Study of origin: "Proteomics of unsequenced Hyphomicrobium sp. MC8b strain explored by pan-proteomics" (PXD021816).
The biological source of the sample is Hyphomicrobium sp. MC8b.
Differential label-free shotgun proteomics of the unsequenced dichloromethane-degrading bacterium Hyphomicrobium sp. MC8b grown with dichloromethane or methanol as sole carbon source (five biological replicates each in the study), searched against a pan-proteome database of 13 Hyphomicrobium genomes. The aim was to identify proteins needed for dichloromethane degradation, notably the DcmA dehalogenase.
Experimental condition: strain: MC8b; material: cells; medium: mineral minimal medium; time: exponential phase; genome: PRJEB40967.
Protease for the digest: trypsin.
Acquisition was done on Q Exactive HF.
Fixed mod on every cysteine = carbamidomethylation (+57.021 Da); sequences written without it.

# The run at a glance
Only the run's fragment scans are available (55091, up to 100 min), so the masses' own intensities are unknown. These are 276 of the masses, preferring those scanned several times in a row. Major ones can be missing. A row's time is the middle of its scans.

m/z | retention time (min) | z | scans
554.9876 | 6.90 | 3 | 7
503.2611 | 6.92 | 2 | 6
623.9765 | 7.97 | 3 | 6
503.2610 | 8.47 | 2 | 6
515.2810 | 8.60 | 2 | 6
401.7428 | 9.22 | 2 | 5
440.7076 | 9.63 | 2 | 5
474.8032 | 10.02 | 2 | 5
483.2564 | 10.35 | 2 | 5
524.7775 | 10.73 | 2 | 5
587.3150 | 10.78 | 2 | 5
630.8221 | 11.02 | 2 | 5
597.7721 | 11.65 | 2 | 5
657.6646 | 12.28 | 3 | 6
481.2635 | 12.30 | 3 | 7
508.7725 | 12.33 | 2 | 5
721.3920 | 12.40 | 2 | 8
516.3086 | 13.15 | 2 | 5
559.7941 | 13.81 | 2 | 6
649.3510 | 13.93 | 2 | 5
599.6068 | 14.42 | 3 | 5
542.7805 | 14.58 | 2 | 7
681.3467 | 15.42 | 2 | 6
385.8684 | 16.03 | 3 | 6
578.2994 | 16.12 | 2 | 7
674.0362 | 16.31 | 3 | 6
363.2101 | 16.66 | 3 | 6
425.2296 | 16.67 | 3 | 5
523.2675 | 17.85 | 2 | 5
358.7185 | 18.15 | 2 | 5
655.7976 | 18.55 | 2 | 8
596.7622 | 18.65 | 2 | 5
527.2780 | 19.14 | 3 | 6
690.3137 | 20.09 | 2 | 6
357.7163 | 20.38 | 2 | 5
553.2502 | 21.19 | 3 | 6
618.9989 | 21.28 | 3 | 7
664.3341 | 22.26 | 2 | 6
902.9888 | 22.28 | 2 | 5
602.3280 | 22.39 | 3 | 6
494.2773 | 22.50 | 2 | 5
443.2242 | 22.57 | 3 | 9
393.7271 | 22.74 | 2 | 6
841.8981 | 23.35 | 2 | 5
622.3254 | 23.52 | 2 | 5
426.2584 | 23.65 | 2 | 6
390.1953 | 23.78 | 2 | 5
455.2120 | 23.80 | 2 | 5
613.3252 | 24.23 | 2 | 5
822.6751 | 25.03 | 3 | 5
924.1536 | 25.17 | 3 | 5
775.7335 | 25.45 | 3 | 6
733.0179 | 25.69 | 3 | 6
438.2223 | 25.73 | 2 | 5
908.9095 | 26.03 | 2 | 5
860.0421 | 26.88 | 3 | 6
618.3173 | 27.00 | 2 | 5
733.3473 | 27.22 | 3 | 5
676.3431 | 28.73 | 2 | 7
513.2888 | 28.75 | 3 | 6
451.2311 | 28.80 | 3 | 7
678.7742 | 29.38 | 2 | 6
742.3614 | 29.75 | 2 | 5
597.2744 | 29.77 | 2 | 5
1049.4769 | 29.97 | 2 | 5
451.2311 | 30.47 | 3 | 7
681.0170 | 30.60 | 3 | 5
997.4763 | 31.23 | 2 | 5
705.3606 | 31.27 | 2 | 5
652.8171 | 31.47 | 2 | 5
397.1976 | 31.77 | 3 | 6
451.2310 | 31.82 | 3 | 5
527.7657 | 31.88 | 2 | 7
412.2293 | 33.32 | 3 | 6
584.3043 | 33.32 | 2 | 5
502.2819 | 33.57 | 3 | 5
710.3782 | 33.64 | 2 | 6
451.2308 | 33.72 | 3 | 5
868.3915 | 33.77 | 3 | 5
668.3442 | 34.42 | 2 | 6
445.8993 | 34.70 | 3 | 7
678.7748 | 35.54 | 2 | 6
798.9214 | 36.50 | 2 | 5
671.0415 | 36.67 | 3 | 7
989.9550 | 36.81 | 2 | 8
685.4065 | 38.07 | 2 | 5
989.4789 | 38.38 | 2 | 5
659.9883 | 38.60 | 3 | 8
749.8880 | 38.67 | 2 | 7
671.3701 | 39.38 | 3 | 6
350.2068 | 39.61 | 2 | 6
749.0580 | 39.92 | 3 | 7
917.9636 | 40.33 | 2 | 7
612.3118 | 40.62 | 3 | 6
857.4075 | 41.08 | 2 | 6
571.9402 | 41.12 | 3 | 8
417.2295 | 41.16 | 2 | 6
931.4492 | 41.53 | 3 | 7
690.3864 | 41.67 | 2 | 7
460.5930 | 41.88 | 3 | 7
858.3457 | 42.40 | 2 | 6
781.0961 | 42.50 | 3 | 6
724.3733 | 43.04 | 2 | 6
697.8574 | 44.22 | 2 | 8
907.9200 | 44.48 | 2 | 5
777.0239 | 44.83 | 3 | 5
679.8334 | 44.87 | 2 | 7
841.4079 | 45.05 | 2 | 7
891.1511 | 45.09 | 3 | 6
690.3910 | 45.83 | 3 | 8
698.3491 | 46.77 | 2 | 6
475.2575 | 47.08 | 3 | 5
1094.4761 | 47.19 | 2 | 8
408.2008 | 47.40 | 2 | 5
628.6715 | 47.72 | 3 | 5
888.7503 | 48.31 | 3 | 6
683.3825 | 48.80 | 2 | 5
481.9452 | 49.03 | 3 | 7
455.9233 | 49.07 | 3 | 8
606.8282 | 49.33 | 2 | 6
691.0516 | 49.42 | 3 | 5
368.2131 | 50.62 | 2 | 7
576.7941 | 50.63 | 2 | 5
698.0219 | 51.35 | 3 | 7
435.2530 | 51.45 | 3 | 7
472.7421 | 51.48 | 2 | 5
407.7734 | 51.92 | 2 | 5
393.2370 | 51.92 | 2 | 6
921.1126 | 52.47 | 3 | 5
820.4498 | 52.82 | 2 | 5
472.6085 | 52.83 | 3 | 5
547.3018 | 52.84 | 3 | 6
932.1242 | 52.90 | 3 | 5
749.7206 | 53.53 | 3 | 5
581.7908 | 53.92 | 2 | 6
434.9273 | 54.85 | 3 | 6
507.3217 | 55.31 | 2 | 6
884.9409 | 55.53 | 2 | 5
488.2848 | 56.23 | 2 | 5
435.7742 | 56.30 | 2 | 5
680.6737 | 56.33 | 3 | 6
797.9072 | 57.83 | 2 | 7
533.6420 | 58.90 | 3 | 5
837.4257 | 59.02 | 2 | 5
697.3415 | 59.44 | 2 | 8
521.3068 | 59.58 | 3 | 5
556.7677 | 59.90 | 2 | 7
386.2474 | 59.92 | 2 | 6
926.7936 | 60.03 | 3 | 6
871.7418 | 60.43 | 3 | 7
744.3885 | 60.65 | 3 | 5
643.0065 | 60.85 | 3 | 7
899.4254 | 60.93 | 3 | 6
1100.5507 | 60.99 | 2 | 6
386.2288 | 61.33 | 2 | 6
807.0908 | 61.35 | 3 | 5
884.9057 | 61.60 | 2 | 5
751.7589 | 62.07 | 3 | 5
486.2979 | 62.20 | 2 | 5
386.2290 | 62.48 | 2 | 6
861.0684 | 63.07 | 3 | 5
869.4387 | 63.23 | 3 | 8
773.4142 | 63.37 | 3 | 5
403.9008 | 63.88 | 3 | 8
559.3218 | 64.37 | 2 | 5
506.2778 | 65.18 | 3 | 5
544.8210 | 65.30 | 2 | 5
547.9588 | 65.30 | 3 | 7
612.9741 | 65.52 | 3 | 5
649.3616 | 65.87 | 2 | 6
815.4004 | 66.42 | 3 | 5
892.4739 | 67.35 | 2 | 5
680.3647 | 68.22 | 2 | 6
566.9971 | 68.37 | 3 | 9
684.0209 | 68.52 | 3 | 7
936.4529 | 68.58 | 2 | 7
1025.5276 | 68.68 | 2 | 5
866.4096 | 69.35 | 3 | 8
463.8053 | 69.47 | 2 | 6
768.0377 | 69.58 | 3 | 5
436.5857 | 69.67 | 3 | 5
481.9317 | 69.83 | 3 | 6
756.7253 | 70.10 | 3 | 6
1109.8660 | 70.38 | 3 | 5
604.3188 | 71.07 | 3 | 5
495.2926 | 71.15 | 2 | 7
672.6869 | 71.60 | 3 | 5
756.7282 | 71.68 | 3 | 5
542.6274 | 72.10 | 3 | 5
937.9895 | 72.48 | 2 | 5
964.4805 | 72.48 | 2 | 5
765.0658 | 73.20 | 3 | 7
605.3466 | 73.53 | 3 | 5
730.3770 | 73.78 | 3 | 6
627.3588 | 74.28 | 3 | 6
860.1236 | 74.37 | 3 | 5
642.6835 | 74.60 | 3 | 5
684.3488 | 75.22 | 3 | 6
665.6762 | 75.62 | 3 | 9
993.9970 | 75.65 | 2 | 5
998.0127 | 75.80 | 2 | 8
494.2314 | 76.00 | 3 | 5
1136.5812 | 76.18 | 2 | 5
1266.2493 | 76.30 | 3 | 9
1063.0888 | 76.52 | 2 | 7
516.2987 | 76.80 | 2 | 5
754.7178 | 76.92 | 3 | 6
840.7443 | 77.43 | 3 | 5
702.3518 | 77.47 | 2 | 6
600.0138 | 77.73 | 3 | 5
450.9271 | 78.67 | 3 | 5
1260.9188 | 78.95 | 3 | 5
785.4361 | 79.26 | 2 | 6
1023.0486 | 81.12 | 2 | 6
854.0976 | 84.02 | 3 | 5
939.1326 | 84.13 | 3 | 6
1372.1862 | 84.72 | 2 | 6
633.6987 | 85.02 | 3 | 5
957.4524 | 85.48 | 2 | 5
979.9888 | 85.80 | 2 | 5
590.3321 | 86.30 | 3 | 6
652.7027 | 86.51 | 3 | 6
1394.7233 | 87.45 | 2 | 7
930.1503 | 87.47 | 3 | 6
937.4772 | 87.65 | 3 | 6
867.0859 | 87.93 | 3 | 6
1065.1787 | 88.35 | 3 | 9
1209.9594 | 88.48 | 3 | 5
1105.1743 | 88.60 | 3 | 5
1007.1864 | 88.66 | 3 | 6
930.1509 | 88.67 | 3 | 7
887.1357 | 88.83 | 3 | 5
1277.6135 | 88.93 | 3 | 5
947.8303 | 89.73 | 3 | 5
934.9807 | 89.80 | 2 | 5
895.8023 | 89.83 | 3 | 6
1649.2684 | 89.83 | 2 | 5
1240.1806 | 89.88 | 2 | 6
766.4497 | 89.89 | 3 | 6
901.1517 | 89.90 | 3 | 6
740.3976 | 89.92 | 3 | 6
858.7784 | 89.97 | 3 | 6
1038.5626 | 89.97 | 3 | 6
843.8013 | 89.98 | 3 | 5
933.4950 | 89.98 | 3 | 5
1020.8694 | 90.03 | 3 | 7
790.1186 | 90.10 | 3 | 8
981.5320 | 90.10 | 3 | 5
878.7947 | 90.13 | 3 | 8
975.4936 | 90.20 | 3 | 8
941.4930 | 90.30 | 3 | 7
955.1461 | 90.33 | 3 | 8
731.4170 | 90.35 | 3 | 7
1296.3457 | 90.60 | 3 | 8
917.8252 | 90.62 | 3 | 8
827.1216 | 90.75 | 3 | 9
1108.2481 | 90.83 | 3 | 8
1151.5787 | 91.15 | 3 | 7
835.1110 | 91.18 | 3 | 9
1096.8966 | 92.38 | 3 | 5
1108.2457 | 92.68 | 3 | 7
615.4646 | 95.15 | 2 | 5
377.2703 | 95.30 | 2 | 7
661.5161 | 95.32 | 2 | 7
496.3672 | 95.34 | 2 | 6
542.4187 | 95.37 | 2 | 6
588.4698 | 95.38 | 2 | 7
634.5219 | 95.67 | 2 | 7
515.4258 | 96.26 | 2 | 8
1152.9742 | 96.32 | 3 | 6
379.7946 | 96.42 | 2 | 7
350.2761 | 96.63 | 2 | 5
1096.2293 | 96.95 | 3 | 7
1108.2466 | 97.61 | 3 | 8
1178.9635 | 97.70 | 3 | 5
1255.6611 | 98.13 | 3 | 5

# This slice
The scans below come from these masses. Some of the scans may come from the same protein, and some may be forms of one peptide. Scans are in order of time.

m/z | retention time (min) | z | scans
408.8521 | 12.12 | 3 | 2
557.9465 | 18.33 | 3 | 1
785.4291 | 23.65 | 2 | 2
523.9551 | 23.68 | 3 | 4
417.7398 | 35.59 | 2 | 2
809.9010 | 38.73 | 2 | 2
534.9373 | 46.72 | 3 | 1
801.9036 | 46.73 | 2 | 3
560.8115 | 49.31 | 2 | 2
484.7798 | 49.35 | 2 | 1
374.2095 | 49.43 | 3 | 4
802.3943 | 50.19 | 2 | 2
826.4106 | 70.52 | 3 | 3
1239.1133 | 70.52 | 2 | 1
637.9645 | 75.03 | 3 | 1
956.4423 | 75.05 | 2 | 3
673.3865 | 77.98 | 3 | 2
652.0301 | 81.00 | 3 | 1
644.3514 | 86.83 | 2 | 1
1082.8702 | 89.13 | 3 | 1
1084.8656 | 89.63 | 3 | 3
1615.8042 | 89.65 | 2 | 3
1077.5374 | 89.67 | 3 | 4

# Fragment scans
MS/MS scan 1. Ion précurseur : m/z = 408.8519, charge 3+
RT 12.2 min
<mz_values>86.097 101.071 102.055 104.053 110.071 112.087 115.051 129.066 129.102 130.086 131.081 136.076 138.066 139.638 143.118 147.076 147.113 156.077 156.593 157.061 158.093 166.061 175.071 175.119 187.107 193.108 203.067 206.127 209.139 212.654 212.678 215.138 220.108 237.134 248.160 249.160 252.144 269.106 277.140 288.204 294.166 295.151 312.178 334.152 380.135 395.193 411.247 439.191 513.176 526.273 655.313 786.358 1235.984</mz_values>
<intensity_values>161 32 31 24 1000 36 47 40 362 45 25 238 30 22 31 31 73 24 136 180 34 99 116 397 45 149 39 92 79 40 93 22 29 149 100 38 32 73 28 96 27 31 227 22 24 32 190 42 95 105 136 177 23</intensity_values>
Assignments:
* 175.119 = y(1) +R
* 312.178 = y(2) +H
* 156.593 = y(2)++
* 411.247 = y(3) +V
* 206.127 = y(3)++
* 526.273 = y(4) +D
* 655.313 = y(5) +E
* 786.358 = y(6) +M
* 203.067 = b(2) +SD
* 439.191 = b(4) +VH
* 158.093 = y(1)-NH3
* 294.166 = y(2)-H2O
* 295.151 = y(2)-NH3
* 175.071 = a(2)
* 209.139 = VH-CO internal
* 237.134 = VH internal
* 269.106 = HM internal
* 513.176 = HMED internal
* 102.055 = immonium E
* 104.053 = immonium M
* 110.071 = immonium H
* 112.087 = immonium R-NH3
Putative peptide: SDVHMEDVHR
Confidence: 99%
Could also be: nothing close

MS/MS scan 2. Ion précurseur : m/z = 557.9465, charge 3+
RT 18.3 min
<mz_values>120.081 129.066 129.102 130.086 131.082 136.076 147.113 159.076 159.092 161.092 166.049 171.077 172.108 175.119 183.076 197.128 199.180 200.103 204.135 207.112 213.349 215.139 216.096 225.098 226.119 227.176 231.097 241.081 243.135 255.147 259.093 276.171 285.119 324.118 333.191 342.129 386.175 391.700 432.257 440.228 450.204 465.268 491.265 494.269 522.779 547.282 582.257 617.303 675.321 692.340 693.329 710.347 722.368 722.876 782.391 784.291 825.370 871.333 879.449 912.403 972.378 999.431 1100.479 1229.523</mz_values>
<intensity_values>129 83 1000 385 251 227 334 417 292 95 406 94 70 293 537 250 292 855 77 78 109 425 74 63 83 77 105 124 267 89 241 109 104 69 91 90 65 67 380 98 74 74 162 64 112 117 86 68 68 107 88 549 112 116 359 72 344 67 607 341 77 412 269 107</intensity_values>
Assignments:
* 147.113 = y(1) +K
* 333.191 = y(2) +W
* 491.265 = y(4) +SA
* 782.391 = y(7) +PGH
* 391.700 = y(7)++
* 879.449 = y(8) +P
* 440.228 = y(8)++
* 159.076 = b(2) +TG
* 216.096 = b(3) +G
* 129.102 = y(1)-H2O
* 130.086 = y(1)-NH3
* 285.119 = b(4)-H2O
* 131.082 = a(2)
* 120.081 = immonium F
* 159.092 = immonium W
Putative peptide: TGGSTFKNPPGHSAWK
Confidence: 90%
Could also be: nothing close
Protein: a variant or close relative of UDP-N-acetylenolpyruvoylglucosamine reductase (murB, A0A1I7MU03, Hyphomicrobium facile)
Further peaks fit a co-eluting peptide: AQIEETSSDYDREK, charge 3, m/z 557.59; its peaks: b(2) 200.103, y(3) 432.257, y(4) 547.282, y(5) 710.347, y(6) 825.370, y(7) 912.403, y(8) 999.431, y(9) 1100.479, y(10) 1229.523

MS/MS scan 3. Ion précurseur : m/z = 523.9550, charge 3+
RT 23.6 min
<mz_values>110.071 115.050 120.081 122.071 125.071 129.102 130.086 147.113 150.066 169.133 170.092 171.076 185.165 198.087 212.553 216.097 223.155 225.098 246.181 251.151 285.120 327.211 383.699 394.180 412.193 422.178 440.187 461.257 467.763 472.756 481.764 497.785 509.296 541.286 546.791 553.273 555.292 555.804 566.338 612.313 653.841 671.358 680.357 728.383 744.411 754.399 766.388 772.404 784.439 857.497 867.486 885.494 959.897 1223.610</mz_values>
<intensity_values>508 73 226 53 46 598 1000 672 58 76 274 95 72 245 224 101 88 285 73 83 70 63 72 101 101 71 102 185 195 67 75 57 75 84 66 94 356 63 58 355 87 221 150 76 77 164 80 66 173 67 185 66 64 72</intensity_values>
Assignments:
* 147.113 = y(1) +K
* 246.181 = y(2) +V
* 509.296 = y(9)++
* 115.050 = b(2) +GG
* 216.097 = b(3) +T
* 440.187 = b(5) +SH
* 553.273 = b(6) +L
* 766.388 = b(8) +GR
* 383.699 = b(8)++
* 481.764 = b(10)++ +PV
* 555.292 = b(11)++ +F
* 1223.610 = b(12) +N
* 612.313 = b(12)++
* 129.102 = y(1)-H2O
* 130.086 = y(1)-NH3
* 198.087 = b(3)-H2O
* 285.120 = b(4)-H2O
* 422.178 = b(5)-H2O
* 472.756 = b(10)-H2O++
* 546.791 = b(11)-NH3++
* 653.841 = b(13)-H2O++
* 412.193 = a(5)
* 223.155 = HL-CO internal
* 225.098 = SH internal
* 251.151 = HL internal
* 327.211 = LGR internal
* 110.071 = immonium H
* 120.081 = immonium F
Putative peptide: GGTSHLGRPVFNTVK
Confidence: 99%
Could also be: nothing close
Protein: Succinate--CoA ligase [ADP-forming] subunit alpha (sucD, A0A1I7NRM8, Hyphomicrobium facile)

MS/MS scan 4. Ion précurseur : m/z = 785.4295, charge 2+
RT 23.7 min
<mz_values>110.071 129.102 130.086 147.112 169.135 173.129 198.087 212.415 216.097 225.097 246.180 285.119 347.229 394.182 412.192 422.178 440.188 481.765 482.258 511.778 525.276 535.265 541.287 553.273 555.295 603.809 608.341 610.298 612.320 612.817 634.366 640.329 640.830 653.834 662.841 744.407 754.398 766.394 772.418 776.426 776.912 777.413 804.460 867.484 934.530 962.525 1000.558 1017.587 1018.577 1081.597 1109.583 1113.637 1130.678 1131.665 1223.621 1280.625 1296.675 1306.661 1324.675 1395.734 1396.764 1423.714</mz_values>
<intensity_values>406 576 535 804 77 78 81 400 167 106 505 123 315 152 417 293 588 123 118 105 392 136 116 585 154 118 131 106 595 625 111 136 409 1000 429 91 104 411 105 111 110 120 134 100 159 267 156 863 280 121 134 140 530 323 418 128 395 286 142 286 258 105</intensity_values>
Same neutral mass as scan 3, in a different charge state and at about the same time. Recurring here: scan 3's b(6), b(8), b(10)++, b(11)++, b(12), b(12)++, y(1) and y(2).
Assignments:
* 147.112 = y(1) +K
* 246.180 = y(2) +V
* 347.229 = y(3) +T
* 608.341 = y(5) +FN
* 804.460 = y(7) +PV
* 1017.587 = y(9) +GR
* 634.366 = y(11)++ +HL
* 216.097 = b(3) +GGT
* 440.188 = b(5) +SH
* 553.273 = b(6) +L
* 610.298 = b(7) +G
* 766.394 = b(8) +R
* 962.525 = b(10) +PV
* 481.765 = b(10)++
* 1109.583 = b(11) +F
* 555.295 = b(11)++
* 1223.621 = b(12) +N
* 612.320 = b(12)++
* 1324.675 = b(13) +T
* 662.841 = b(13)++
* 129.102 = y(1)-H2O
* 130.086 = y(1)-NH3
* 1000.558 = y(9)-NH3
* 1113.637 = y(10)-NH3
* 198.087 = b(3)-H2O
* 285.119 = b(4)-H2O
* 422.178 = b(5)-H2O
* 535.265 = b(6)-H2O
* 603.809 = b(12)-NH3++
* 1306.661 = b(13)-H2O
* 653.834 = b(13)-H2O++
* 412.192 = a(5)
* 525.276 = a(6)
* 1296.675 = a(13)
* 776.426 = p-H2O++
* 776.912 = p-NH3++
* 225.097 = SH internal
* 110.071 = immonium H
* 612.817 = b(12)++ 13C
* 777.413 = p-NH3++ 13C
Putative peptide: GGTSHLGRPVFNTVK
Confidence: 99%
Could also be: nothing close
Protein: Succinate--CoA ligase [ADP-forming] subunit alpha (sucD, A0A1I7NRM8, Hyphomicrobium facile)

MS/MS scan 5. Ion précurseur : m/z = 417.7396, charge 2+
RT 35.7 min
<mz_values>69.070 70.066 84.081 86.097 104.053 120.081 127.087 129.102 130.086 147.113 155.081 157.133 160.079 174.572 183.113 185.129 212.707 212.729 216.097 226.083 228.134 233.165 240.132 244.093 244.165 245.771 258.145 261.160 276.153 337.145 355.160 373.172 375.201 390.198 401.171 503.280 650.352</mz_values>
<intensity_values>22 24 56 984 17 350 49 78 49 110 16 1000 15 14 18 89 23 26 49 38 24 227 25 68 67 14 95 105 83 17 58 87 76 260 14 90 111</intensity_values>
Assignments:
* 147.113 = y(1) +K
* 276.153 = y(2) +E
* 390.198 = y(3) +N
* 503.280 = y(4) +I
* 650.352 = y(5) +F
* 185.129 = b(2) +AI
* 129.102 = y(1)-H2O
* 130.086 = y(1)-NH3
* 258.145 = y(2)-H2O
* 373.172 = y(3)-NH3
* 157.133 = a(2)
* 216.097 = NE-CO internal
* 226.083 = NE-H2O internal
* 228.134 = IN internal
* 233.165 = IF-CO internal
* 244.093 = NE internal
* 261.160 = IF internal
* 375.201 = FIN internal
* 84.081 = immonium K-NH3
* 86.097 = immonium L/I
* 120.081 = immonium F
Putative peptide: AIFINEK
Confidence: 85%
Could also be: nothing close
Protein: Succinate--CoA ligase [ADP-forming] subunit alpha (sucD, A0A1I7NRM8, Hyphomicrobium facile)

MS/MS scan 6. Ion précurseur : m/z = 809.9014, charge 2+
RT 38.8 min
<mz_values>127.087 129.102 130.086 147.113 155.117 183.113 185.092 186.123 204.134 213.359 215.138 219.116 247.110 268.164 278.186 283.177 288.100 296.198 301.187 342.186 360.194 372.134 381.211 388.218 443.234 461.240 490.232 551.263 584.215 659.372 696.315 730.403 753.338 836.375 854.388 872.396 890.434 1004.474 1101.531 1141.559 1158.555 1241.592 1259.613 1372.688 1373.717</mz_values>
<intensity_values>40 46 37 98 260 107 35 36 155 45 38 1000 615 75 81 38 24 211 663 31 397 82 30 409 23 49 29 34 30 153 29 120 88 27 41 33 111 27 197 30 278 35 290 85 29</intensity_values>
Assignments:
* 147.113 = y(1) +K
* 204.134 = y(2) +G
* 301.187 = y(3) +P
* 388.218 = y(4) +S
* 659.372 = y(7) +GTI
* 730.403 = y(8) +A
* 890.434 = y(9) +C
* 1004.474 = y(10) +N
* 1101.531 = y(11) +P
* 551.263 = y(11)++
* 1158.555 = y(12) +G
* 1259.613 = y(13) +T
* 1372.688 = y(14) +L
* 247.110 = b(2) +M[Oxidation]V
* 360.194 = b(3) +L
* 461.240 = b(4) +T
* 129.102 = y(1)-H2O
* 130.086 = y(1)-NH3
* 186.123 = y(2)-H2O
* 283.177 = y(3)-H2O
* 1241.592 = y(13)-H2O
* 183.113 = b(2)-CH4SO
* 296.198 = b(3)-CH4SO
* 342.186 = b(3)-H2O
* 443.234 = b(4)-H2O
* 219.116 = a(2)
* 185.092 = SP internal
* 215.138 = LT internal
* 372.134 = PNC internal
Putative peptide: M[Oxidation]VLTGPNCAGTISPGK
Confidence: 99%
Could also be: nothing close
Protein: Succinate--CoA ligase [ADP-forming] subunit alpha (sucD, A0A1I7NRM8, Hyphomicrobium facile)

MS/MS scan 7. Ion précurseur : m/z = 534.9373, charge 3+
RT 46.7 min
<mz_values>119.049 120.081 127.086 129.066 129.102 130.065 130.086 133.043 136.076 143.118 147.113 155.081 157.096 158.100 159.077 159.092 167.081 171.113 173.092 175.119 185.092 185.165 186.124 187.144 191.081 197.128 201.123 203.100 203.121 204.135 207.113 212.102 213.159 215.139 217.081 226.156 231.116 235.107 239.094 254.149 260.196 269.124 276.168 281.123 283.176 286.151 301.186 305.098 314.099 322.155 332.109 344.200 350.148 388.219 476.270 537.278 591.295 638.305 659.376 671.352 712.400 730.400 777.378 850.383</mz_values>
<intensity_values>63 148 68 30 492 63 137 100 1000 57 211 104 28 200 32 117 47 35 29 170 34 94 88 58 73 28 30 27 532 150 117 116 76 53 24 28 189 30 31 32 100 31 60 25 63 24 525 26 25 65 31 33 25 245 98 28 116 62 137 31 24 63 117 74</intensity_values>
Relative to scan 6, this peptide measures about 16.00 Da lighter. The peaks in common include scan 6's y(1), y(2), y(3), y(4), y(7) and y(8). Shifted by that mass: that scan's b(2) to 231.116, b(3) to 344.200.
Assignments:
* 147.113 = y(1) +K
* 204.135 = y(2) +G
* 301.186 = y(3) +P
* 388.219 = y(4) +S
* 659.376 = y(7) +GTI
* 730.400 = y(8) +A
* 231.116 = b(2) +MV
* 344.200 = b(3) +L
* 129.102 = y(1)-H2O
* 130.086 = y(1)-NH3
* 186.124 = y(2)-H2O
* 283.176 = y(3)-H2O
* 712.400 = y(8)-H2O
* 203.121 = a(2)
* 269.124 = GPN internal
* 133.043 = immonium C(cam)
Putative peptide: MVLTGPNCAGTISPGK
Confidence: 99%
Could also be: nothing close
Protein: Succinate--CoA ligase [ADP-forming] subunit alpha (sucD, A0A1I7NRM8, Hyphomicrobium facile)

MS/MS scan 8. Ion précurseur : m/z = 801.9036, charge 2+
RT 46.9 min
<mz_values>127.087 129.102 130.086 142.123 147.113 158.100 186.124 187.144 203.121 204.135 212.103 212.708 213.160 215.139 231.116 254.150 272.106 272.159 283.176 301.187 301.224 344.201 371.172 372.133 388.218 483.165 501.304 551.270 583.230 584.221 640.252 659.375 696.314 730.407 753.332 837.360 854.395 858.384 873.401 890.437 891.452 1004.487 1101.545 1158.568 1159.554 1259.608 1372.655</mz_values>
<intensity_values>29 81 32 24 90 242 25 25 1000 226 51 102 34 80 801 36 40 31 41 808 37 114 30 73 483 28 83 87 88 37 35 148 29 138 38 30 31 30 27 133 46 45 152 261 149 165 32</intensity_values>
Same neutral mass as scan 7, in a different charge state and at about the same time. Recurring here: scan 7's b(2), b(3), y(1), y(2), y(3), y(4), y(7) and y(8).
Assignments:
* 147.113 = y(1) +K
* 204.135 = y(2) +G
* 301.187 = y(3) +P
* 388.218 = y(4) +S
* 501.304 = y(5) +I
* 659.375 = y(7) +GT
* 730.407 = y(8) +A
* 890.437 = y(9) +C
* 1004.487 = y(10) +N
* 1101.545 = y(11) +P
* 551.270 = y(11)++
* 1158.568 = y(12) +G
* 1259.608 = y(13) +T
* 231.116 = b(2) +MV
* 344.201 = b(3) +L
* 873.401 = b(8)
* 129.102 = y(1)-H2O
* 130.086 = y(1)-NH3
* 186.124 = y(2)-H2O
* 283.176 = y(3)-H2O
* 203.121 = a(2)
* 187.144 = LT-CO internal
* 212.103 = PN internal
* 213.160 = VL internal
* 215.139 = LT internal
* 254.150 = LTG-H2O internal
* 272.159 = LTG internal
* 372.133 = PNC internal
Putative peptide: MVLTGPNCAGTISPGK
Confidence: 99%
Could also be: nothing close
Protein: Succinate--CoA ligase [ADP-forming] subunit alpha (sucD, A0A1I7NRM8, Hyphomicrobium facile)

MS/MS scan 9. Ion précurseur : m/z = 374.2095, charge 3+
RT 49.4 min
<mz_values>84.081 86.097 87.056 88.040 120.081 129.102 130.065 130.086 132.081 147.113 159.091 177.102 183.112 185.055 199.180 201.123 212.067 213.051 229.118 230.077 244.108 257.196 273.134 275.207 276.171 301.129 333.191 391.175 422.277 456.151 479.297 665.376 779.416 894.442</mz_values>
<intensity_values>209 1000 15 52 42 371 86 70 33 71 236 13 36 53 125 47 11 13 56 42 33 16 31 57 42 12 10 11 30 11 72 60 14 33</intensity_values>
Assignments:
* 147.113 = y(1) +K
* 275.207 = y(2) +K
* 422.277 = y(3) +F
* 479.297 = y(4) +G
* 665.376 = y(5) +W
* 333.191 = y(5)++
* 779.416 = y(6) +N
* 894.442 = y(7) +D
* 129.102 = y(1)-H2O
* 130.086 = y(1)-NH3
* 257.196 = y(2)-H2O
* 199.180 = a(2)
* 201.123 = LD-CO internal
* 229.118 = LD internal
* 230.077 = DN internal
* 244.108 = WG internal
* 273.134 = NW-CO internal
* 276.171 = FK internal
* 301.129 = NW internal
* 391.175 = WGF internal
* 84.081 = immonium K-NH3
* 86.097 = immonium L/I
* 87.056 = immonium N
* 88.040 = immonium D
* 120.081 = immonium F
* 159.091 = immonium W
Putative peptide: LLDNWGFKK
Confidence: 99%
Could also be: nothing close

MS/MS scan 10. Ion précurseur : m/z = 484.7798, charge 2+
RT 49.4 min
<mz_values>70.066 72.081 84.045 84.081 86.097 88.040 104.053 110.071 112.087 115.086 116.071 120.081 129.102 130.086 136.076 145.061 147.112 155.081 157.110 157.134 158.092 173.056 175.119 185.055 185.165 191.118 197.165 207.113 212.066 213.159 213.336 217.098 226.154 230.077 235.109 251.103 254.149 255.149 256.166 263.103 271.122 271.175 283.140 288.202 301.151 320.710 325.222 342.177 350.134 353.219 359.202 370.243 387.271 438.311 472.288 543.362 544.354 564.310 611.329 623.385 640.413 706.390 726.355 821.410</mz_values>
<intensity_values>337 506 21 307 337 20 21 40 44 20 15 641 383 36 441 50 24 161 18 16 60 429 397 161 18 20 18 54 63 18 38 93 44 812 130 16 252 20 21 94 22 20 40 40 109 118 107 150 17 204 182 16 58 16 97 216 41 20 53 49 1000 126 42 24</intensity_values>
Assignments:
* 175.119 = y(1) +R
* 288.202 = y(2) +I
* 387.271 = y(3) +V
* 543.362 = y(5) +GV
* 640.413 = y(6) +P
* 320.710 = y(6)++
* 370.243 = y(7)++ +V
* 173.056 = b(2) +DG
* 230.077 = b(3) +G
* 157.110 = y(1)-H2O
* 158.092 = y(1)-NH3
* 271.175 = y(2)-NH3
* 623.385 = y(6)-NH3
* 212.066 = b(3)-H2O
* 88.040 = a(1)
* 145.061 = a(2)
* 155.081 = PG internal
* 185.165 = VI-CO internal
* 213.159 = VI internal
* 254.149 = GVP internal
* 256.166 = GVV internal
* 353.219 = VPGV internal
* 70.066 = immonium P
* 72.081 = immonium V
* 86.097 = immonium L/I
* 112.087 = immonium R-NH3
Putative peptide: DGGVPGVVIR
Confidence: 99%
Could also be: nothing close
Protein: UDP-N-acetylenolpyruvoylglucosamine reductase (murB, A0A1I7MU03, Hyphomicrobium facile)

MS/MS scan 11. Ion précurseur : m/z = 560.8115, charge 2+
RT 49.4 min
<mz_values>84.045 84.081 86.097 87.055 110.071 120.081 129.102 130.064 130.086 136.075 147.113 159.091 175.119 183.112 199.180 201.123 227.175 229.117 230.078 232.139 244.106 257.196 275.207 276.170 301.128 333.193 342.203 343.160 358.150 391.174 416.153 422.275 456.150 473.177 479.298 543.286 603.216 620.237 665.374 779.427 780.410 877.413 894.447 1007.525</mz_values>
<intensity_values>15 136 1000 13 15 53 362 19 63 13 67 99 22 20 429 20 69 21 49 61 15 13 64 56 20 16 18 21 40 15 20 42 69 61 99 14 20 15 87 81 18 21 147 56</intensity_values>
Same neutral mass as scan 9, in a different charge state and at about the same time. Recurring here: scan 9's y(1), y(2), y(3), y(4), y(5), y(5)++, y(6) and y(7).
Assignments:
* 147.113 = y(1) +K
* 275.207 = y(2) +K
* 422.275 = y(3) +F
* 479.298 = y(4) +G
* 665.374 = y(5) +W
* 333.193 = y(5)++
* 779.427 = y(6) +N
* 894.447 = y(7) +D
* 1007.525 = y(8) +L
* 227.175 = b(2) +LL
* 342.203 = b(3) +D
* 129.102 = y(1)-H2O
* 130.086 = y(1)-NH3
* 257.196 = y(2)-H2O
* 877.413 = y(7)-NH3
* 199.180 = a(2)
* 201.123 = LD-CO internal
* 229.117 = LD internal
* 230.078 = DN internal
* 244.106 = WG internal
* 276.170 = FK internal
* 301.128 = NW internal
* 343.160 = LDN internal
* 358.150 = NWG internal
* 391.174 = WGF internal
* 416.153 = DNW internal
* 473.177 = DNWG internal
* 84.081 = immonium K-NH3
* 86.097 = immonium L/I
* 87.055 = immonium N
* 120.081 = immonium F
* 159.091 = immonium W
Putative peptide: LLDNWGFKK
Confidence: 99%
Could also be: nothing close

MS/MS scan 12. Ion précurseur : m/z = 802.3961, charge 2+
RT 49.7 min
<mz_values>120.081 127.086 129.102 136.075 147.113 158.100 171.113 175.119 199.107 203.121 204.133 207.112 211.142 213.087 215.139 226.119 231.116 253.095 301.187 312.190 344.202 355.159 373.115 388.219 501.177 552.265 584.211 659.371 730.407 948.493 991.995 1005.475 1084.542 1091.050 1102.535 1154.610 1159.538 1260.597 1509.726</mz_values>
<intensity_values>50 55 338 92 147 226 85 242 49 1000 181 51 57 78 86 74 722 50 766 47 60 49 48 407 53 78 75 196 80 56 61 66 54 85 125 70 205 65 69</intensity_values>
Compared with scan 8, this peptide measures about 0.99 Da heavier. Shared peaks include that scan's b(2), b(3), y(1), y(2), y(3), y(4), y(7) and y(8). Shifted by that mass: scan 8's y(10) to 1005.475, y(11) to 1102.535, y(12) to 1159.538, y(13) to 1260.597.
Assignments:
* 147.113 = y(1) +K
* 204.133 = y(2) +G
* 301.187 = y(3) +P
* 388.219 = y(4) +S
* 659.371 = y(7) +GTI
* 730.407 = y(8) +A
* 1005.475 = y(10) +N[Deamidated]C
* 1102.535 = y(11) +P
* 1159.538 = y(12) +G
* 1260.597 = y(13) +T
* 231.116 = b(2) +MV
* 344.202 = b(3) +L
* 129.102 = y(1)-H2O
* 203.121 = a(2)
* 213.087 = PN[Deamidated] internal
* 215.139 = LT internal
* 373.115 = PN[Deamidated]C internal
* 501.177 = PN[Deamidated]CAG internal
Putative peptide: MVLTGPN[Deamidated]CAGTISPGK
Confidence: 98%
Could also be: nothing close
Protein: Succinate--CoA ligase [ADP-forming] subunit alpha (sucD, A0A1I7NRM8, Hyphomicrobium facile)

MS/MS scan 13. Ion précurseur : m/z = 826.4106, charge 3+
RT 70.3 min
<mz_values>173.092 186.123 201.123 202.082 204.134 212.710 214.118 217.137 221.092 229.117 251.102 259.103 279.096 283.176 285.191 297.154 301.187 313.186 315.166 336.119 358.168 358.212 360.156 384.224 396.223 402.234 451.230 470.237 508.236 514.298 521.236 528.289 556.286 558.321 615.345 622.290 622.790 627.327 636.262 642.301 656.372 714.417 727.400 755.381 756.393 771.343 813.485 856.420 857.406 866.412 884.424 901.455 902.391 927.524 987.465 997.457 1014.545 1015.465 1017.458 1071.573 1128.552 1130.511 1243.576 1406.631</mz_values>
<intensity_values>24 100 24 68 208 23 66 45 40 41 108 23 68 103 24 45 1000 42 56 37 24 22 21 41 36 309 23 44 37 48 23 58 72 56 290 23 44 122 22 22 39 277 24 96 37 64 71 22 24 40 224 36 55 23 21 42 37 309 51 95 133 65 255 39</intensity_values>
Assignments:
* 204.134 = y(2) +GK
* 301.187 = y(3) +P
* 402.234 = y(4) +T
* 558.321 = y(6) +GV
* 615.345 = y(7) +G
* 714.417 = y(8) +V
* 813.485 = y(9) +V
* 927.524 = y(10) +N
* 1071.573 = y(12) +GS
* 556.286 = b(5)
* 627.327 = b(6) +A
* 755.381 = b(7) +Q
* 884.424 = b(8) +E
* 1015.465 = b(9) +M
* 508.236 = b(9)++
* 1128.552 = b(10) +I
* 1243.576 = b(11) +D
* 622.290 = b(11)++
* 1406.631 = b(12) +Y
* 186.123 = y(2)-H2O
* 283.176 = y(3)-H2O
* 384.224 = y(4)-H2O
* 866.412 = b(8)-H2O
* 997.457 = b(9)-H2O
* 528.289 = a(5)
* 987.465 = a(9)
* 201.123 = VT internal
* 202.082 = SN internal
* 214.118 = NV internal
* 221.092 = YG internal
* 229.117 = ID internal
* 251.102 = DY-CO internal
* 259.103 = GSN internal
* 279.096 = DY internal
* 313.186 = NVV internal
* 315.166 = GGVT internal
* 336.119 = DYG internal
* 360.156 = MID internal
Putative peptide: IGTFHAQEMIDYGSNVVGGVTPGK
Confidence: 99%
Could also be: nothing close
Protein: Succinate--CoA ligase [ADP-forming] subunit alpha (sucD, A0A1I7NRM8, Hyphomicrobium facile)

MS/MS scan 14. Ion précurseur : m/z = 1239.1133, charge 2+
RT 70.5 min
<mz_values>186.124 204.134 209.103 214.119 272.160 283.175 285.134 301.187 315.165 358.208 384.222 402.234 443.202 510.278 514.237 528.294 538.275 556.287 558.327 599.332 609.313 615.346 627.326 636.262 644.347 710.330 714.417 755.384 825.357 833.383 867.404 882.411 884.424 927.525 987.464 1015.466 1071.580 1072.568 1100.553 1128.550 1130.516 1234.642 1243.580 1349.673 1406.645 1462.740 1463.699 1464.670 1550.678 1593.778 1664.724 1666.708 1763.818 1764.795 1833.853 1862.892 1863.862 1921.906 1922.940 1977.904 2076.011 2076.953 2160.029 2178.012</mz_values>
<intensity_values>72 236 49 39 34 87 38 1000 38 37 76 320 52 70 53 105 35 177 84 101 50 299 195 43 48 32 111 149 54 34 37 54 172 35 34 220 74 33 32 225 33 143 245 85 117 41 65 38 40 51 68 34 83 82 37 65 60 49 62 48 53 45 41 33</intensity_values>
The same neutral mass as scan 13, in a different charge state and at about the same time. Recurring here: scan 13's y(2), y(3), y(4), y(6), y(7), y(8), y(10) and y(12).
Assignments:
* 204.134 = y(2) +GK
* 301.187 = y(3) +P
* 402.234 = y(4) +T
* 558.327 = y(6) +GV
* 615.346 = y(7) +G
* 714.417 = y(8) +V
* 927.525 = y(10) +NV
* 1071.580 = y(12) +GS
* 1234.642 = y(13) +Y
* 1349.673 = y(14) +D
* 1462.740 = y(15) +I
* 1593.778 = y(16) +M
* 1921.906 = y(19) +AQE
* 272.160 = b(3) +IGT
* 556.287 = b(5) +FH
* 627.326 = b(6) +A
* 755.384 = b(7) +Q
* 884.424 = b(8) +E
* 1015.466 = b(9) +M
* 1128.550 = b(10) +I
* 1243.580 = b(11) +D
* 1406.645 = b(12) +Y
* 1550.678 = b(14) +GS
* 1664.724 = b(15) +N
* 1763.818 = b(16) +V
* 882.411 = b(16)++
* 1862.892 = b(17) +V
* 2076.011 = b(20) +GGV
* 186.124 = y(2)-H2O
* 283.175 = y(3)-H2O
* 384.222 = y(4)-H2O
* 1833.853 = y(18)-NH3
* 538.275 = b(5)-H2O
* 609.313 = b(6)-H2O
* 867.404 = b(8)-NH3
* 2160.029 = b(21)-NH3
* 528.294 = a(5)
* 599.332 = a(6)
* 987.464 = a(9)
* 1100.553 = a(10)
* 209.103 = HA internal
* 214.119 = NV internal
* 285.134 = FH internal
* 315.165 = GGVT internal
* 443.202 = GTFH internal
Putative peptide: IGTFHAQEMIDYGSNVVGGVTPGK
Confidence: 99%
Could also be: nothing close
Protein: Succinate--CoA ligase [ADP-forming] subunit alpha (sucD, A0A1I7NRM8, Hyphomicrobium facile)

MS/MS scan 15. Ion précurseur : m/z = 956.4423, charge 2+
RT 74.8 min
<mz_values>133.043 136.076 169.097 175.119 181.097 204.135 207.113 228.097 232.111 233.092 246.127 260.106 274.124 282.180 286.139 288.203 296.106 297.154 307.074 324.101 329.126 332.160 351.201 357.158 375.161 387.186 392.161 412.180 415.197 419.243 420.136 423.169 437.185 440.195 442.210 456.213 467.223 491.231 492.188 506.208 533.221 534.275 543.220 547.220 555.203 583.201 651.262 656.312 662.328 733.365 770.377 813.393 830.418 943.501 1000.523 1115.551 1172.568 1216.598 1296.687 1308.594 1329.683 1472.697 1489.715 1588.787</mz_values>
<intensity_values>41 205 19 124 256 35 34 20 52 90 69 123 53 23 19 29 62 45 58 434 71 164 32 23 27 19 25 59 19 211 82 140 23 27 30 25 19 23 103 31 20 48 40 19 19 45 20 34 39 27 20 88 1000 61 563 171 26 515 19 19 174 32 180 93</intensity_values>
Assignments:
* 175.119 = y(1) +R
* 288.203 = y(2) +I
* 419.243 = y(3) +M
* 534.275 = y(4) +D
* 662.328 = y(5) +Q
* 733.365 = y(6) +A
* 830.418 = y(7) +P
* 943.501 = y(8) +I
* 1000.523 = y(9) +G
* 1115.551 = y(10) +D
* 1216.598 = y(11) +T
* 1329.683 = y(12) +I
* 1489.715 = y(13) +C
* 1588.787 = y(14) +V
* 324.101 = b(2) +YC
* 423.169 = b(3) +V
* 583.201 = b(4) +C
* 813.393 = y(7)-NH3
* 1472.697 = y(13)-NH3
* 296.106 = a(2)
* 555.203 = a(4)
* 169.097 = PA internal
* 232.111 = CV-CO internal
* 246.127 = CI-CO internal
* 260.106 = CV internal
* 274.124 = CI internal
* 282.180 = IPA internal
* 286.139 = DGI internal
* 297.154 = PAQ internal
* 387.186 = ITDG internal
* 412.180 = PAQD internal
* 420.136 = CVC internal
* 533.221 = CVCI internal
* 543.220 = PAQDM internal
* 133.043 = immonium C(cam)
* 136.076 = immonium Y
Putative peptide: YCVCITDGIPAQDMIR
Confidence: 99%
Could also be: nothing close
Protein: Succinate--CoA ligase [ADP-forming] subunit alpha (sucD, A0A1I7NRM8, Hyphomicrobium facile)

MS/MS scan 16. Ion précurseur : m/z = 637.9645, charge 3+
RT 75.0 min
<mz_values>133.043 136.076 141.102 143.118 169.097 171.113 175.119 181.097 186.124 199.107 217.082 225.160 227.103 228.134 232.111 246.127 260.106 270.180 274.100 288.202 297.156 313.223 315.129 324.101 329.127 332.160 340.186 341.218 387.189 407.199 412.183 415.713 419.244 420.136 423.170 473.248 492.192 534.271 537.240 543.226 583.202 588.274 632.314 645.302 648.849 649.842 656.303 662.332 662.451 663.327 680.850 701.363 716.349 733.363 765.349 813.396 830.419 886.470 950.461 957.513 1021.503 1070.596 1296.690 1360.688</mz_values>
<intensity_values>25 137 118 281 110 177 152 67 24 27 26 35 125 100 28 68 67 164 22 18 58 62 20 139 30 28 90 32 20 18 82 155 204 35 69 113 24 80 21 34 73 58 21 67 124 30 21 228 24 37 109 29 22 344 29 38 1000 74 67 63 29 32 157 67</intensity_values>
Same neutral mass as scan 15, in a different charge state and at about the same time. Recurring here: that scan's b(4), y(1), y(2), y(3), y(4), y(5), y(6) and y(7).
Assignments:
* 175.119 = y(1) +R
* 288.202 = y(2) +I
* 419.244 = y(3) +M
* 534.271 = y(4) +D
* 662.332 = y(5) +Q
* 733.363 = y(6) +A
* 830.419 = y(7) +P
* 415.713 = y(7)++
* 324.101 = b(2) +YC
* 423.170 = b(3) +V
* 583.202 = b(4) +C
* 645.302 = y(5)-NH3
* 813.396 = y(7)-NH3
* 407.199 = y(7)-NH3++
* 141.102 = PA-CO internal
* 143.118 = GI-CO internal
* 169.097 = PA internal
* 171.113 = GI internal
* 217.082 = TD internal
* 232.111 = CV-CO internal
* 260.106 = CV internal
* 297.156 = PAQ internal
* 315.129 = AQD internal
* 387.189 = ITDG internal
* 412.183 = PAQD internal
* 420.136 = CVC internal
* 543.226 = PAQDM internal
* 656.303 = PAQDMI internal
* 133.043 = immonium C(cam)
* 136.076 = immonium Y
Putative peptide: YCVCITDGIPAQDMIR
Confidence: 99%
Could also be: nothing close
Protein: Succinate--CoA ligase [ADP-forming] subunit alpha (sucD, A0A1I7NRM8, Hyphomicrobium facile)

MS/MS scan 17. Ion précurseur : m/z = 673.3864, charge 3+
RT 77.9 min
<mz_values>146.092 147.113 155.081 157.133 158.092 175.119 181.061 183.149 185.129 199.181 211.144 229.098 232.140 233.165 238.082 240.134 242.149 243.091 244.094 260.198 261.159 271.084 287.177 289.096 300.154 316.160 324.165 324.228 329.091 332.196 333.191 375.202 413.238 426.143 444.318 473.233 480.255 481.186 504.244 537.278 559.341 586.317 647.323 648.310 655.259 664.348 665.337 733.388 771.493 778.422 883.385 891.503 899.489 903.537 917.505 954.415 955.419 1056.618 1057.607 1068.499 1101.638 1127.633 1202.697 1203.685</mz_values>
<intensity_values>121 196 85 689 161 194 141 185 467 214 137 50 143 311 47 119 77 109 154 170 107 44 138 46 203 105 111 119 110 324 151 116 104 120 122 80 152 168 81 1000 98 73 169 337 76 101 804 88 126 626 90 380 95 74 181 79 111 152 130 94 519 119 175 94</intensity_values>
Assignments:
* 175.119 = y(1) +R
* 232.140 = y(2) +G
* 333.191 = y(3) +T
* 480.255 = y(4) +F
* 537.278 = y(5) +G
* 665.337 = y(6) +Q
* 778.422 = y(7) +I
* 891.503 = y(8) +L
* 1101.638 = y(10) +PI
* 1202.697 = y(11) +T
* 185.129 = b(2) +AI
* 332.196 = b(3) +F
* 917.505 = b(8)
* 1127.633 = b(10) +PI
* 158.092 = y(1)-NH3
* 316.160 = y(3)-NH3
* 647.323 = y(6)-H2O
* 648.310 = y(6)-NH3
* 324.165 = y(6)-H2O++
* 899.489 = b(8)-H2O
* 157.133 = a(2)
* 183.149 = PI-CO internal
* 211.144 = PI internal
* 233.165 = IF-CO internal
* 242.149 = IQ internal
* 244.094 = NE internal
* 261.159 = IF internal
* 324.228 = PIL internal
* 375.202 = FIN internal
* 473.233 = NEKT internal
* 504.244 = FINE internal
Putative peptide: AIFINEKTPILIQGFTGR
Confidence: 99%
Could also be: nothing close
Protein: Succinate--CoA ligase [ADP-forming] subunit alpha (sucD, A0A1I7NRM8, Hyphomicrobium facile)
Further peaks fit a co-eluting peptide: QCGPMVLDALIK, charge 2, m/z 672.85; its peaks: y(1) 147.113, y(2) 260.198, b(2) 289.096, y(4) 444.318, y(5) 559.341, y(7) 771.493, y(10) 1056.618

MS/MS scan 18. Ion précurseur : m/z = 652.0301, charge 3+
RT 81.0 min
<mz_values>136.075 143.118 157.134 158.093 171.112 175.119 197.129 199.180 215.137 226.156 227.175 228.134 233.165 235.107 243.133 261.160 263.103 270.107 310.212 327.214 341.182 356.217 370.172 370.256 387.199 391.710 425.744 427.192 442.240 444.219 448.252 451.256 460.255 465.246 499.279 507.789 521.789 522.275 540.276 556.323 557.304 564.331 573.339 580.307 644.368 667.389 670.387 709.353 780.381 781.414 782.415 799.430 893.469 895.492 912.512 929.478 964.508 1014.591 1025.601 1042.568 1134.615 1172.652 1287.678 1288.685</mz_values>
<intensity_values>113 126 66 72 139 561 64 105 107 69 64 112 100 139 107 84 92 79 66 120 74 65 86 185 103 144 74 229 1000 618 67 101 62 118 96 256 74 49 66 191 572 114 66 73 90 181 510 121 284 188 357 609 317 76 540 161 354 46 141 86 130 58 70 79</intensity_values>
Assignments:
* 175.119 = y(1) +R
* 387.199 = y(3) +PD
* 444.219 = y(4) +G
* 557.304 = y(5) +L
* 670.387 = y(6) +L
* 799.430 = y(7) +E
* 912.512 = y(8) +L
* 1025.601 = y(9) +L
* 171.112 = b(2) +LG
* 327.214 = b(3) +R
* 442.240 = b(4) +D
* 667.389 = b(6) +PK
* 782.415 = b(7) +D
* 391.710 = b(7)++
* 929.478 = b(8) +F
* 465.246 = b(8)++
* 1042.568 = b(9) +L
* 521.789 = b(9)++
* 158.093 = y(1)-NH3
* 370.172 = y(3)-NH3
* 427.192 = y(4)-NH3
* 540.276 = y(5)-NH3
* 781.414 = y(7)-H2O
* 895.492 = y(8)-NH3
* 448.252 = y(8)-NH3++
* 143.118 = a(2)
* 199.180 = LL-CO internal
* 215.137 = LE-CO internal
* 226.156 = PK internal
* 227.175 = LL internal
* 233.165 = FL-CO internal
* 235.107 = DF-CO internal
* 243.133 = LE internal
* 261.160 = FL internal
* 263.103 = DF internal
* 270.107 = GPD internal
* 341.182 = DPK internal
* 356.217 = LLE internal
Putative peptide: LGRDPKDFLLELLGPDR
Confidence: 99%
Could also be: nothing close
Protein: Isoquinoline 1-oxidoreductase, beta subunit (SAMN04488557_2727, A0A1I7NQ50, Hyphomicrobium facile)

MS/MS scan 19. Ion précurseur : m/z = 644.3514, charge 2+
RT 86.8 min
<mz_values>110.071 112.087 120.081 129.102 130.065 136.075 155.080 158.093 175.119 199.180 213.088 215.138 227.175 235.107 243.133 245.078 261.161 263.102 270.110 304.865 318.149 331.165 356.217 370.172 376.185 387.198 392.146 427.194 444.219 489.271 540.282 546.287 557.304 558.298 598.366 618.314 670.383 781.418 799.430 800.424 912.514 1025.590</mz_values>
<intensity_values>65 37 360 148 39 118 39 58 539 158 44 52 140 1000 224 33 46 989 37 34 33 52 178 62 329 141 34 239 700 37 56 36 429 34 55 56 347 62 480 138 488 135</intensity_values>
Against scan 18, this peptide measures about 666.38 Da lighter. The peaks in common include scan 18's y(1), y(3), y(4), y(5), y(6), y(7), y(8) and y(9). Shifted by that mass: that scan's b(8) to 263.102 (b(2) here), b(9) to 376.185 (b(3) here).
Assignments:
* 175.119 = y(1) +R
* 387.198 = y(3) +PD
* 444.219 = y(4) +G
* 557.304 = y(5) +L
* 670.383 = y(6) +L
* 799.430 = y(7) +E
* 912.514 = y(8) +L
* 1025.590 = y(9) +L
* 263.102 = b(2) +DF
* 376.185 = b(3) +L
* 489.271 = b(4) +L
* 618.314 = b(5) +E
* 158.093 = y(1)-NH3
* 370.172 = y(3)-NH3
* 427.194 = y(4)-NH3
* 540.282 = y(5)-NH3
* 781.418 = y(7)-H2O
* 235.107 = a(2)
* 155.080 = GP internal
* 199.180 = LL-CO internal
* 213.088 = PD internal
* 215.138 = LE-CO internal
* 227.175 = LL internal
* 243.133 = LE internal
* 261.161 = FL internal
* 270.110 = GPD internal
* 356.217 = LLE internal
* 112.087 = immonium R-NH3
* 120.081 = immonium F
Putative peptide: DFLLELLGPDR
Confidence: 99%
Could also be: nothing close
Protein: Isoquinoline 1-oxidoreductase, beta subunit (SAMN04488557_2727, A0A1I7NQ50, Hyphomicrobium facile)

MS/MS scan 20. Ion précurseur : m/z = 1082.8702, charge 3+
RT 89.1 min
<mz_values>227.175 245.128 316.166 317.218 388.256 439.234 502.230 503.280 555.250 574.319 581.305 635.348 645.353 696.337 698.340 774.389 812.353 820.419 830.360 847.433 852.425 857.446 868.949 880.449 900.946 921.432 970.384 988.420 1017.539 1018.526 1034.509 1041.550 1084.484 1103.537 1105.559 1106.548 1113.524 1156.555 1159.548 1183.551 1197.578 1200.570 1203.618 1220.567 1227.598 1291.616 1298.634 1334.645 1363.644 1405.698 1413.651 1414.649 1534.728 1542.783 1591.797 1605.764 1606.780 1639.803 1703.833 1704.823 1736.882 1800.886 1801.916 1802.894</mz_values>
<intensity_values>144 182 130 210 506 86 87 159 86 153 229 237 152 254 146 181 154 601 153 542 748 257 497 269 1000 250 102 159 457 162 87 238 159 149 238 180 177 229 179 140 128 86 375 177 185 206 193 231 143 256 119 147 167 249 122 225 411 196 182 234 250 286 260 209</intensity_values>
Assignments:
* 317.218 = y(3) +GIK
* 388.256 = y(4) +A
* 503.280 = y(5) +D
* 574.319 = y(6) +A
* 645.353 = y(7) +A
* 774.389 = y(8) +E
* 921.432 = y(9) +M[Oxidation]
* 1034.509 = y(10) +I
* 1105.559 = y(11) +A
* 1220.567 = y(12) +D
* 1291.616 = y(13) +A
* 1606.780 = y(16) +PFA
* 1703.833 = y(17) +P
* 852.425 = y(17)++
* 1800.886 = y(18) +P
* 900.946 = y(18)++
* 830.360 = b(9)
* 988.420 = b(11) +AS
* 1200.570 = b(13) +IV
* 1041.550 = y(11)-CH4SO
* 1542.783 = y(16)-CH4SO
* 820.419 = y(17)-CH4SO++
* 1736.882 = y(18)-CH4SO
* 868.949 = y(18)-CH4SO++
* 555.250 = b(6)-H2O
* 812.353 = b(9)-H2O
* 316.166 = PFA internal
* 439.234 = PPPF internal
* 502.230 = PFAAD internal
* 581.305 = PPPFAA internal
* 1704.823 = y(17) 13C
Putative peptide: GAVDETGAEASIVFVPPPFAADAIM[Oxidation]EAADAGIK
Confidence: 99%
Could also be: nothing close
Protein: a variant or close relative of Succinate--CoA ligase [ADP-forming] subunit alpha (sucD, A0A1I7NRM8, Hyphomicrobium facile)

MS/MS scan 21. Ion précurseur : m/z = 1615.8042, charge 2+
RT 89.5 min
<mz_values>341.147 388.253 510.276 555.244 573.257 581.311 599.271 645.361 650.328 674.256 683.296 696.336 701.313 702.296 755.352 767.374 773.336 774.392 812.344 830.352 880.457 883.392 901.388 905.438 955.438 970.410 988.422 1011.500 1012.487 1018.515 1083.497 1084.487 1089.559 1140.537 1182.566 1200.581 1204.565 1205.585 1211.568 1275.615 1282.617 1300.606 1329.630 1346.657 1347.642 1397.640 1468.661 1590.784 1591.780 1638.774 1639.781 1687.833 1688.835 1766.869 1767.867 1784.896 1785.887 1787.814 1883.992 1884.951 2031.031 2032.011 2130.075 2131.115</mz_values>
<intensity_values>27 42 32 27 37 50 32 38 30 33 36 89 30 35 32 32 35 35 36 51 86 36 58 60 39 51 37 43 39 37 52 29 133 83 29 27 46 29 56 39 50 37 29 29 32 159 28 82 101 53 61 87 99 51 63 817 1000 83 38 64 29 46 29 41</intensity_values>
Compared with scan 20, the neutral mass is about 15.99 Da lighter. Recurring here: that scan's b(9), b(11), b(13), y(4), y(7) and y(8). Shifted by that mass: scan 20's y(9) to 905.438, y(10) to 1018.515, y(11) to 1089.559, y(12) to 1204.565, y(13) to 1275.615.
Assignments:
* 388.253 = y(4)
* 645.361 = y(7) +AAD
* 774.392 = y(8) +E
* 905.438 = y(9) +M
* 1018.515 = y(10) +I
* 1089.559 = y(11) +A
* 1204.565 = y(12) +D
* 1275.615 = y(13) +A
* 1346.657 = y(14) +A
* 1590.784 = y(16) +PF
* 1687.833 = y(17) +P
* 1784.896 = y(18) +P
* 1883.992 = y(19) +V
* 2031.031 = y(20) +F
* 2130.075 = y(21) +V
* 573.257 = b(6)
* 701.313 = b(8) +GA
* 830.352 = b(9) +E
* 901.388 = b(10) +A
* 988.422 = b(11) +S
* 1200.581 = b(13) +IV
* 1347.642 = b(14) +F
* 1884.951 = b(19)
* 1766.869 = y(18)-H2O
* 1767.867 = y(18)-NH3
* 555.244 = b(6)-H2O
* 683.296 = b(8)-H2O
* 812.344 = b(9)-H2O
* 883.392 = b(10)-H2O
* 970.410 = b(11)-H2O
* 1083.497 = b(12)-H2O
* 1182.566 = b(13)-H2O
* 1329.630 = b(14)-H2O
* 581.311 = PPPFAA internal
* 1591.780 = y(16) 13C
* 1688.835 = y(17) 13C
* 1785.887 = y(18) 13C
Putative peptide: GAVDETGAEASIVFVPPPFAADAIMEAADAGIK
Confidence: 99%
Could also be: nothing close
Protein: a variant or close relative of Succinate--CoA ligase [ADP-forming] subunit alpha (sucD, A0A1I7NRM8, Hyphomicrobium facile)

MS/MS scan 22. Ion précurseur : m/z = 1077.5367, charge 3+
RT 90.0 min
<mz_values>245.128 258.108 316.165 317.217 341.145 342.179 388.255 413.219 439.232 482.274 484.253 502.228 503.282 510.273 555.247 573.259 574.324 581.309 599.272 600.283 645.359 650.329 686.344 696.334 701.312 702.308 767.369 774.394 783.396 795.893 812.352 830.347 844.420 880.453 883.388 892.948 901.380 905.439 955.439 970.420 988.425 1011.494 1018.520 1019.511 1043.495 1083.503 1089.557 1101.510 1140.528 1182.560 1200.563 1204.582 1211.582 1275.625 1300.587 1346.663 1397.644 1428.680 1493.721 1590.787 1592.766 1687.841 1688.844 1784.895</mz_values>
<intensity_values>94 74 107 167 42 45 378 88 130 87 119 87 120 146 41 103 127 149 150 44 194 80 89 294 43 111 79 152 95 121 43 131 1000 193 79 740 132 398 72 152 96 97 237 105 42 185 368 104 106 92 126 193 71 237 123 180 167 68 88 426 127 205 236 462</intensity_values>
Same neutral mass as scan 21, in a different charge state. Recurring here: that scan's y(10), y(11), y(12), y(13), y(14), y(16), y(17) and y(18).
Assignments:
* 317.217 = y(3) +GIK
* 388.255 = y(4) +A
* 503.282 = y(5) +D
* 574.324 = y(6) +A
* 645.359 = y(7) +A
* 774.394 = y(8) +E
* 905.439 = y(9) +M
* 1018.520 = y(10) +I
* 1089.557 = y(11) +A
* 1204.582 = y(12) +D
* 1275.625 = y(13) +A
* 1346.663 = y(14) +A
* 1493.721 = y(15) +F
* 1590.787 = y(16) +P
* 795.893 = y(16)++
* 1687.841 = y(17) +P
* 844.420 = y(17)++
* 1784.895 = y(18) +P
* 892.948 = y(18)++
* 573.259 = b(6)
* 701.312 = b(8) +GA
* 830.347 = b(9) +E
* 901.380 = b(10) +A
* 988.425 = b(11) +S
* 1101.510 = b(12) +I
* 1200.563 = b(13) +V
* 555.247 = b(6)-H2O
* 812.352 = b(9)-H2O
* 883.388 = b(10)-H2O
* 970.420 = b(11)-H2O
* 1083.503 = b(12)-H2O
* 1182.560 = b(13)-H2O
* 1428.680 = b(15)-H2O
* 245.128 = PF internal
* 258.108 = GAE internal
* 316.165 = PFA internal
* 342.179 = PPF internal
* 413.219 = PPFA internal
* 439.232 = PPPF internal
* 484.253 = PPFAA internal
* 502.228 = PFAAD internal
* 510.273 = PPPFA internal
* 581.309 = PPPFAA internal
* 1688.844 = y(17) 13C
Putative peptide: GAVDETGAEASIVFVPPPFAADAIMEAADAGIK
Confidence: 99%
Could also be: nothing close
Protein: a variant or close relative of Succinate--CoA ligase [ADP-forming] subunit alpha (sucD, A0A1I7NRM8, Hyphomicrobium facile)

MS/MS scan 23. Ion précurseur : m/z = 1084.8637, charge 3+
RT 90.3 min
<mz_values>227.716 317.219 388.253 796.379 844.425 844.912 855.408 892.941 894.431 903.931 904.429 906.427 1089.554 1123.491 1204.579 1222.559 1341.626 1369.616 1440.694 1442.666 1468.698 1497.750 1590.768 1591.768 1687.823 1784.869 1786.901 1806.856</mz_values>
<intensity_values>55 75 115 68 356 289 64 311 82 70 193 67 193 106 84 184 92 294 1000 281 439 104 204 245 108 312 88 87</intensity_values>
Assignments:
* 317.219 = y(3) +GIK
* 388.253 = y(4) +A
* 1089.554 = y(11)
* 1204.579 = y(12) +D
* 1590.768 = y(16)
* 1687.823 = y(17) +P
* 844.425 = y(17)++
* 1784.869 = y(18) +P
* 892.941 = y(18)++
* 1123.491 = b(12)
* 1222.559 = b(13) +V
* 1369.616 = b(14) +F
* 1468.698 = b(15) +V
* 1341.626 = a(14)
* 1440.694 = a(15)
* 1591.768 = y(16) 13C
Putative peptide: GAVDETGAEASIVFVPPPFAADAIMEAADAGIK with a sodium ion in place of a proton (+21.982 Da) (unlocalised)
Confidence: 40%
Could also be: nothing close
Protein: a variant or close relative of Succinate--CoA ligase [ADP-forming] subunit alpha (sucD, A0A1I7NRM8, Hyphomicrobium facile), if the peptide is right

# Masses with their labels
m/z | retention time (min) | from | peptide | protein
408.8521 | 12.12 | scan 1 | SDVHMEDVHR | -
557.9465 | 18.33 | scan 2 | TGGSTFKNPPGHSAWK | a variant or close relative of murB
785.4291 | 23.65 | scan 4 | GGTSHLGRPVFNTVK | sucD
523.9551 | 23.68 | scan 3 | GGTSHLGRPVFNTVK | sucD
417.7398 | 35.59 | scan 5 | AIFINEK | sucD
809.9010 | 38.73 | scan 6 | M[Oxidation]VLTGPNCAGTISPGK | sucD
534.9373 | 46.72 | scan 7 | MVLTGPNCAGTISPGK | sucD
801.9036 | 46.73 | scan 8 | MVLTGPNCAGTISPGK | sucD
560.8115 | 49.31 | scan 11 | LLDNWGFKK | -
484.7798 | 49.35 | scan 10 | DGGVPGVVIR | murB
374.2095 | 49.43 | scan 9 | LLDNWGFKK | -
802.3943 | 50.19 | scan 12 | MVLTGPN[Deamidated]CAGTISPGK | sucD
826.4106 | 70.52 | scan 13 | IGTFHAQEMIDYGSNVVGGVTPGK | sucD
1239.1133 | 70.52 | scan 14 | IGTFHAQEMIDYGSNVVGGVTPGK | sucD
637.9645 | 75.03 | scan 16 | YCVCITDGIPAQDMIR | sucD
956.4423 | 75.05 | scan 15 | YCVCITDGIPAQDMIR | sucD
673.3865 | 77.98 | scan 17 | AIFINEKTPILIQGFTGR | sucD
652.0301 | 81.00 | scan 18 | LGRDPKDFLLELLGPDR | Isoquinoline 1-oxidoreductase, beta subunit (A0A1I7NQ50)
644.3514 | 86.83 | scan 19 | DFLLELLGPDR | Isoquinoline 1-oxidoreductase, beta subunit (A0A1I7NQ50)
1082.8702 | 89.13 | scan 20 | GAVDETGAEASIVFVPPPFAADAIM[Oxidation]EAADAGIK | a variant or close relative of sucD
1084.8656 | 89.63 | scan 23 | GAVDETGAEASIVFVPPPFAADAIMEAADAGIK, carrying a sodium ion in place of a proton (+21.982 Da) at an undetermined site (only a guess) | a variant or close relative of sucD, if the peptide is right
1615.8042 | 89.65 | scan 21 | GAVDETGAEASIVFVPPPFAADAIMEAADAGIK | a variant or close relative of sucD
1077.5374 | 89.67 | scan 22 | GAVDETGAEASIVFVPPPFAADAIMEAADAGIK | a variant or close relative of sucD

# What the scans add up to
- Scans 2 and 10: 2 peptides of UDP-N-acetylenolpyruvoylglucosamine reductase (murB, A0A1I7MU03, Hyphomicrobium facile) or of its close relatives.
- Scans 3, 4, 5, 6, 7, 8, 12, 13, 14, 15, 16, 17, 20, 21 and 22: 7 peptides of Succinate--CoA ligase [ADP-forming] subunit alpha (sucD, A0A1I7NRM8, Hyphomicrobium facile) or of its close relatives. Scan 23 may belong here too.
- Scans 18 and 19: 2 peptides of Isoquinoline 1-oxidoreductase, beta subunit (SAMN04488557_2727, A0A1I7NQ50, Hyphomicrobium facile). These scans cover residues 574-590 of its 786 residues.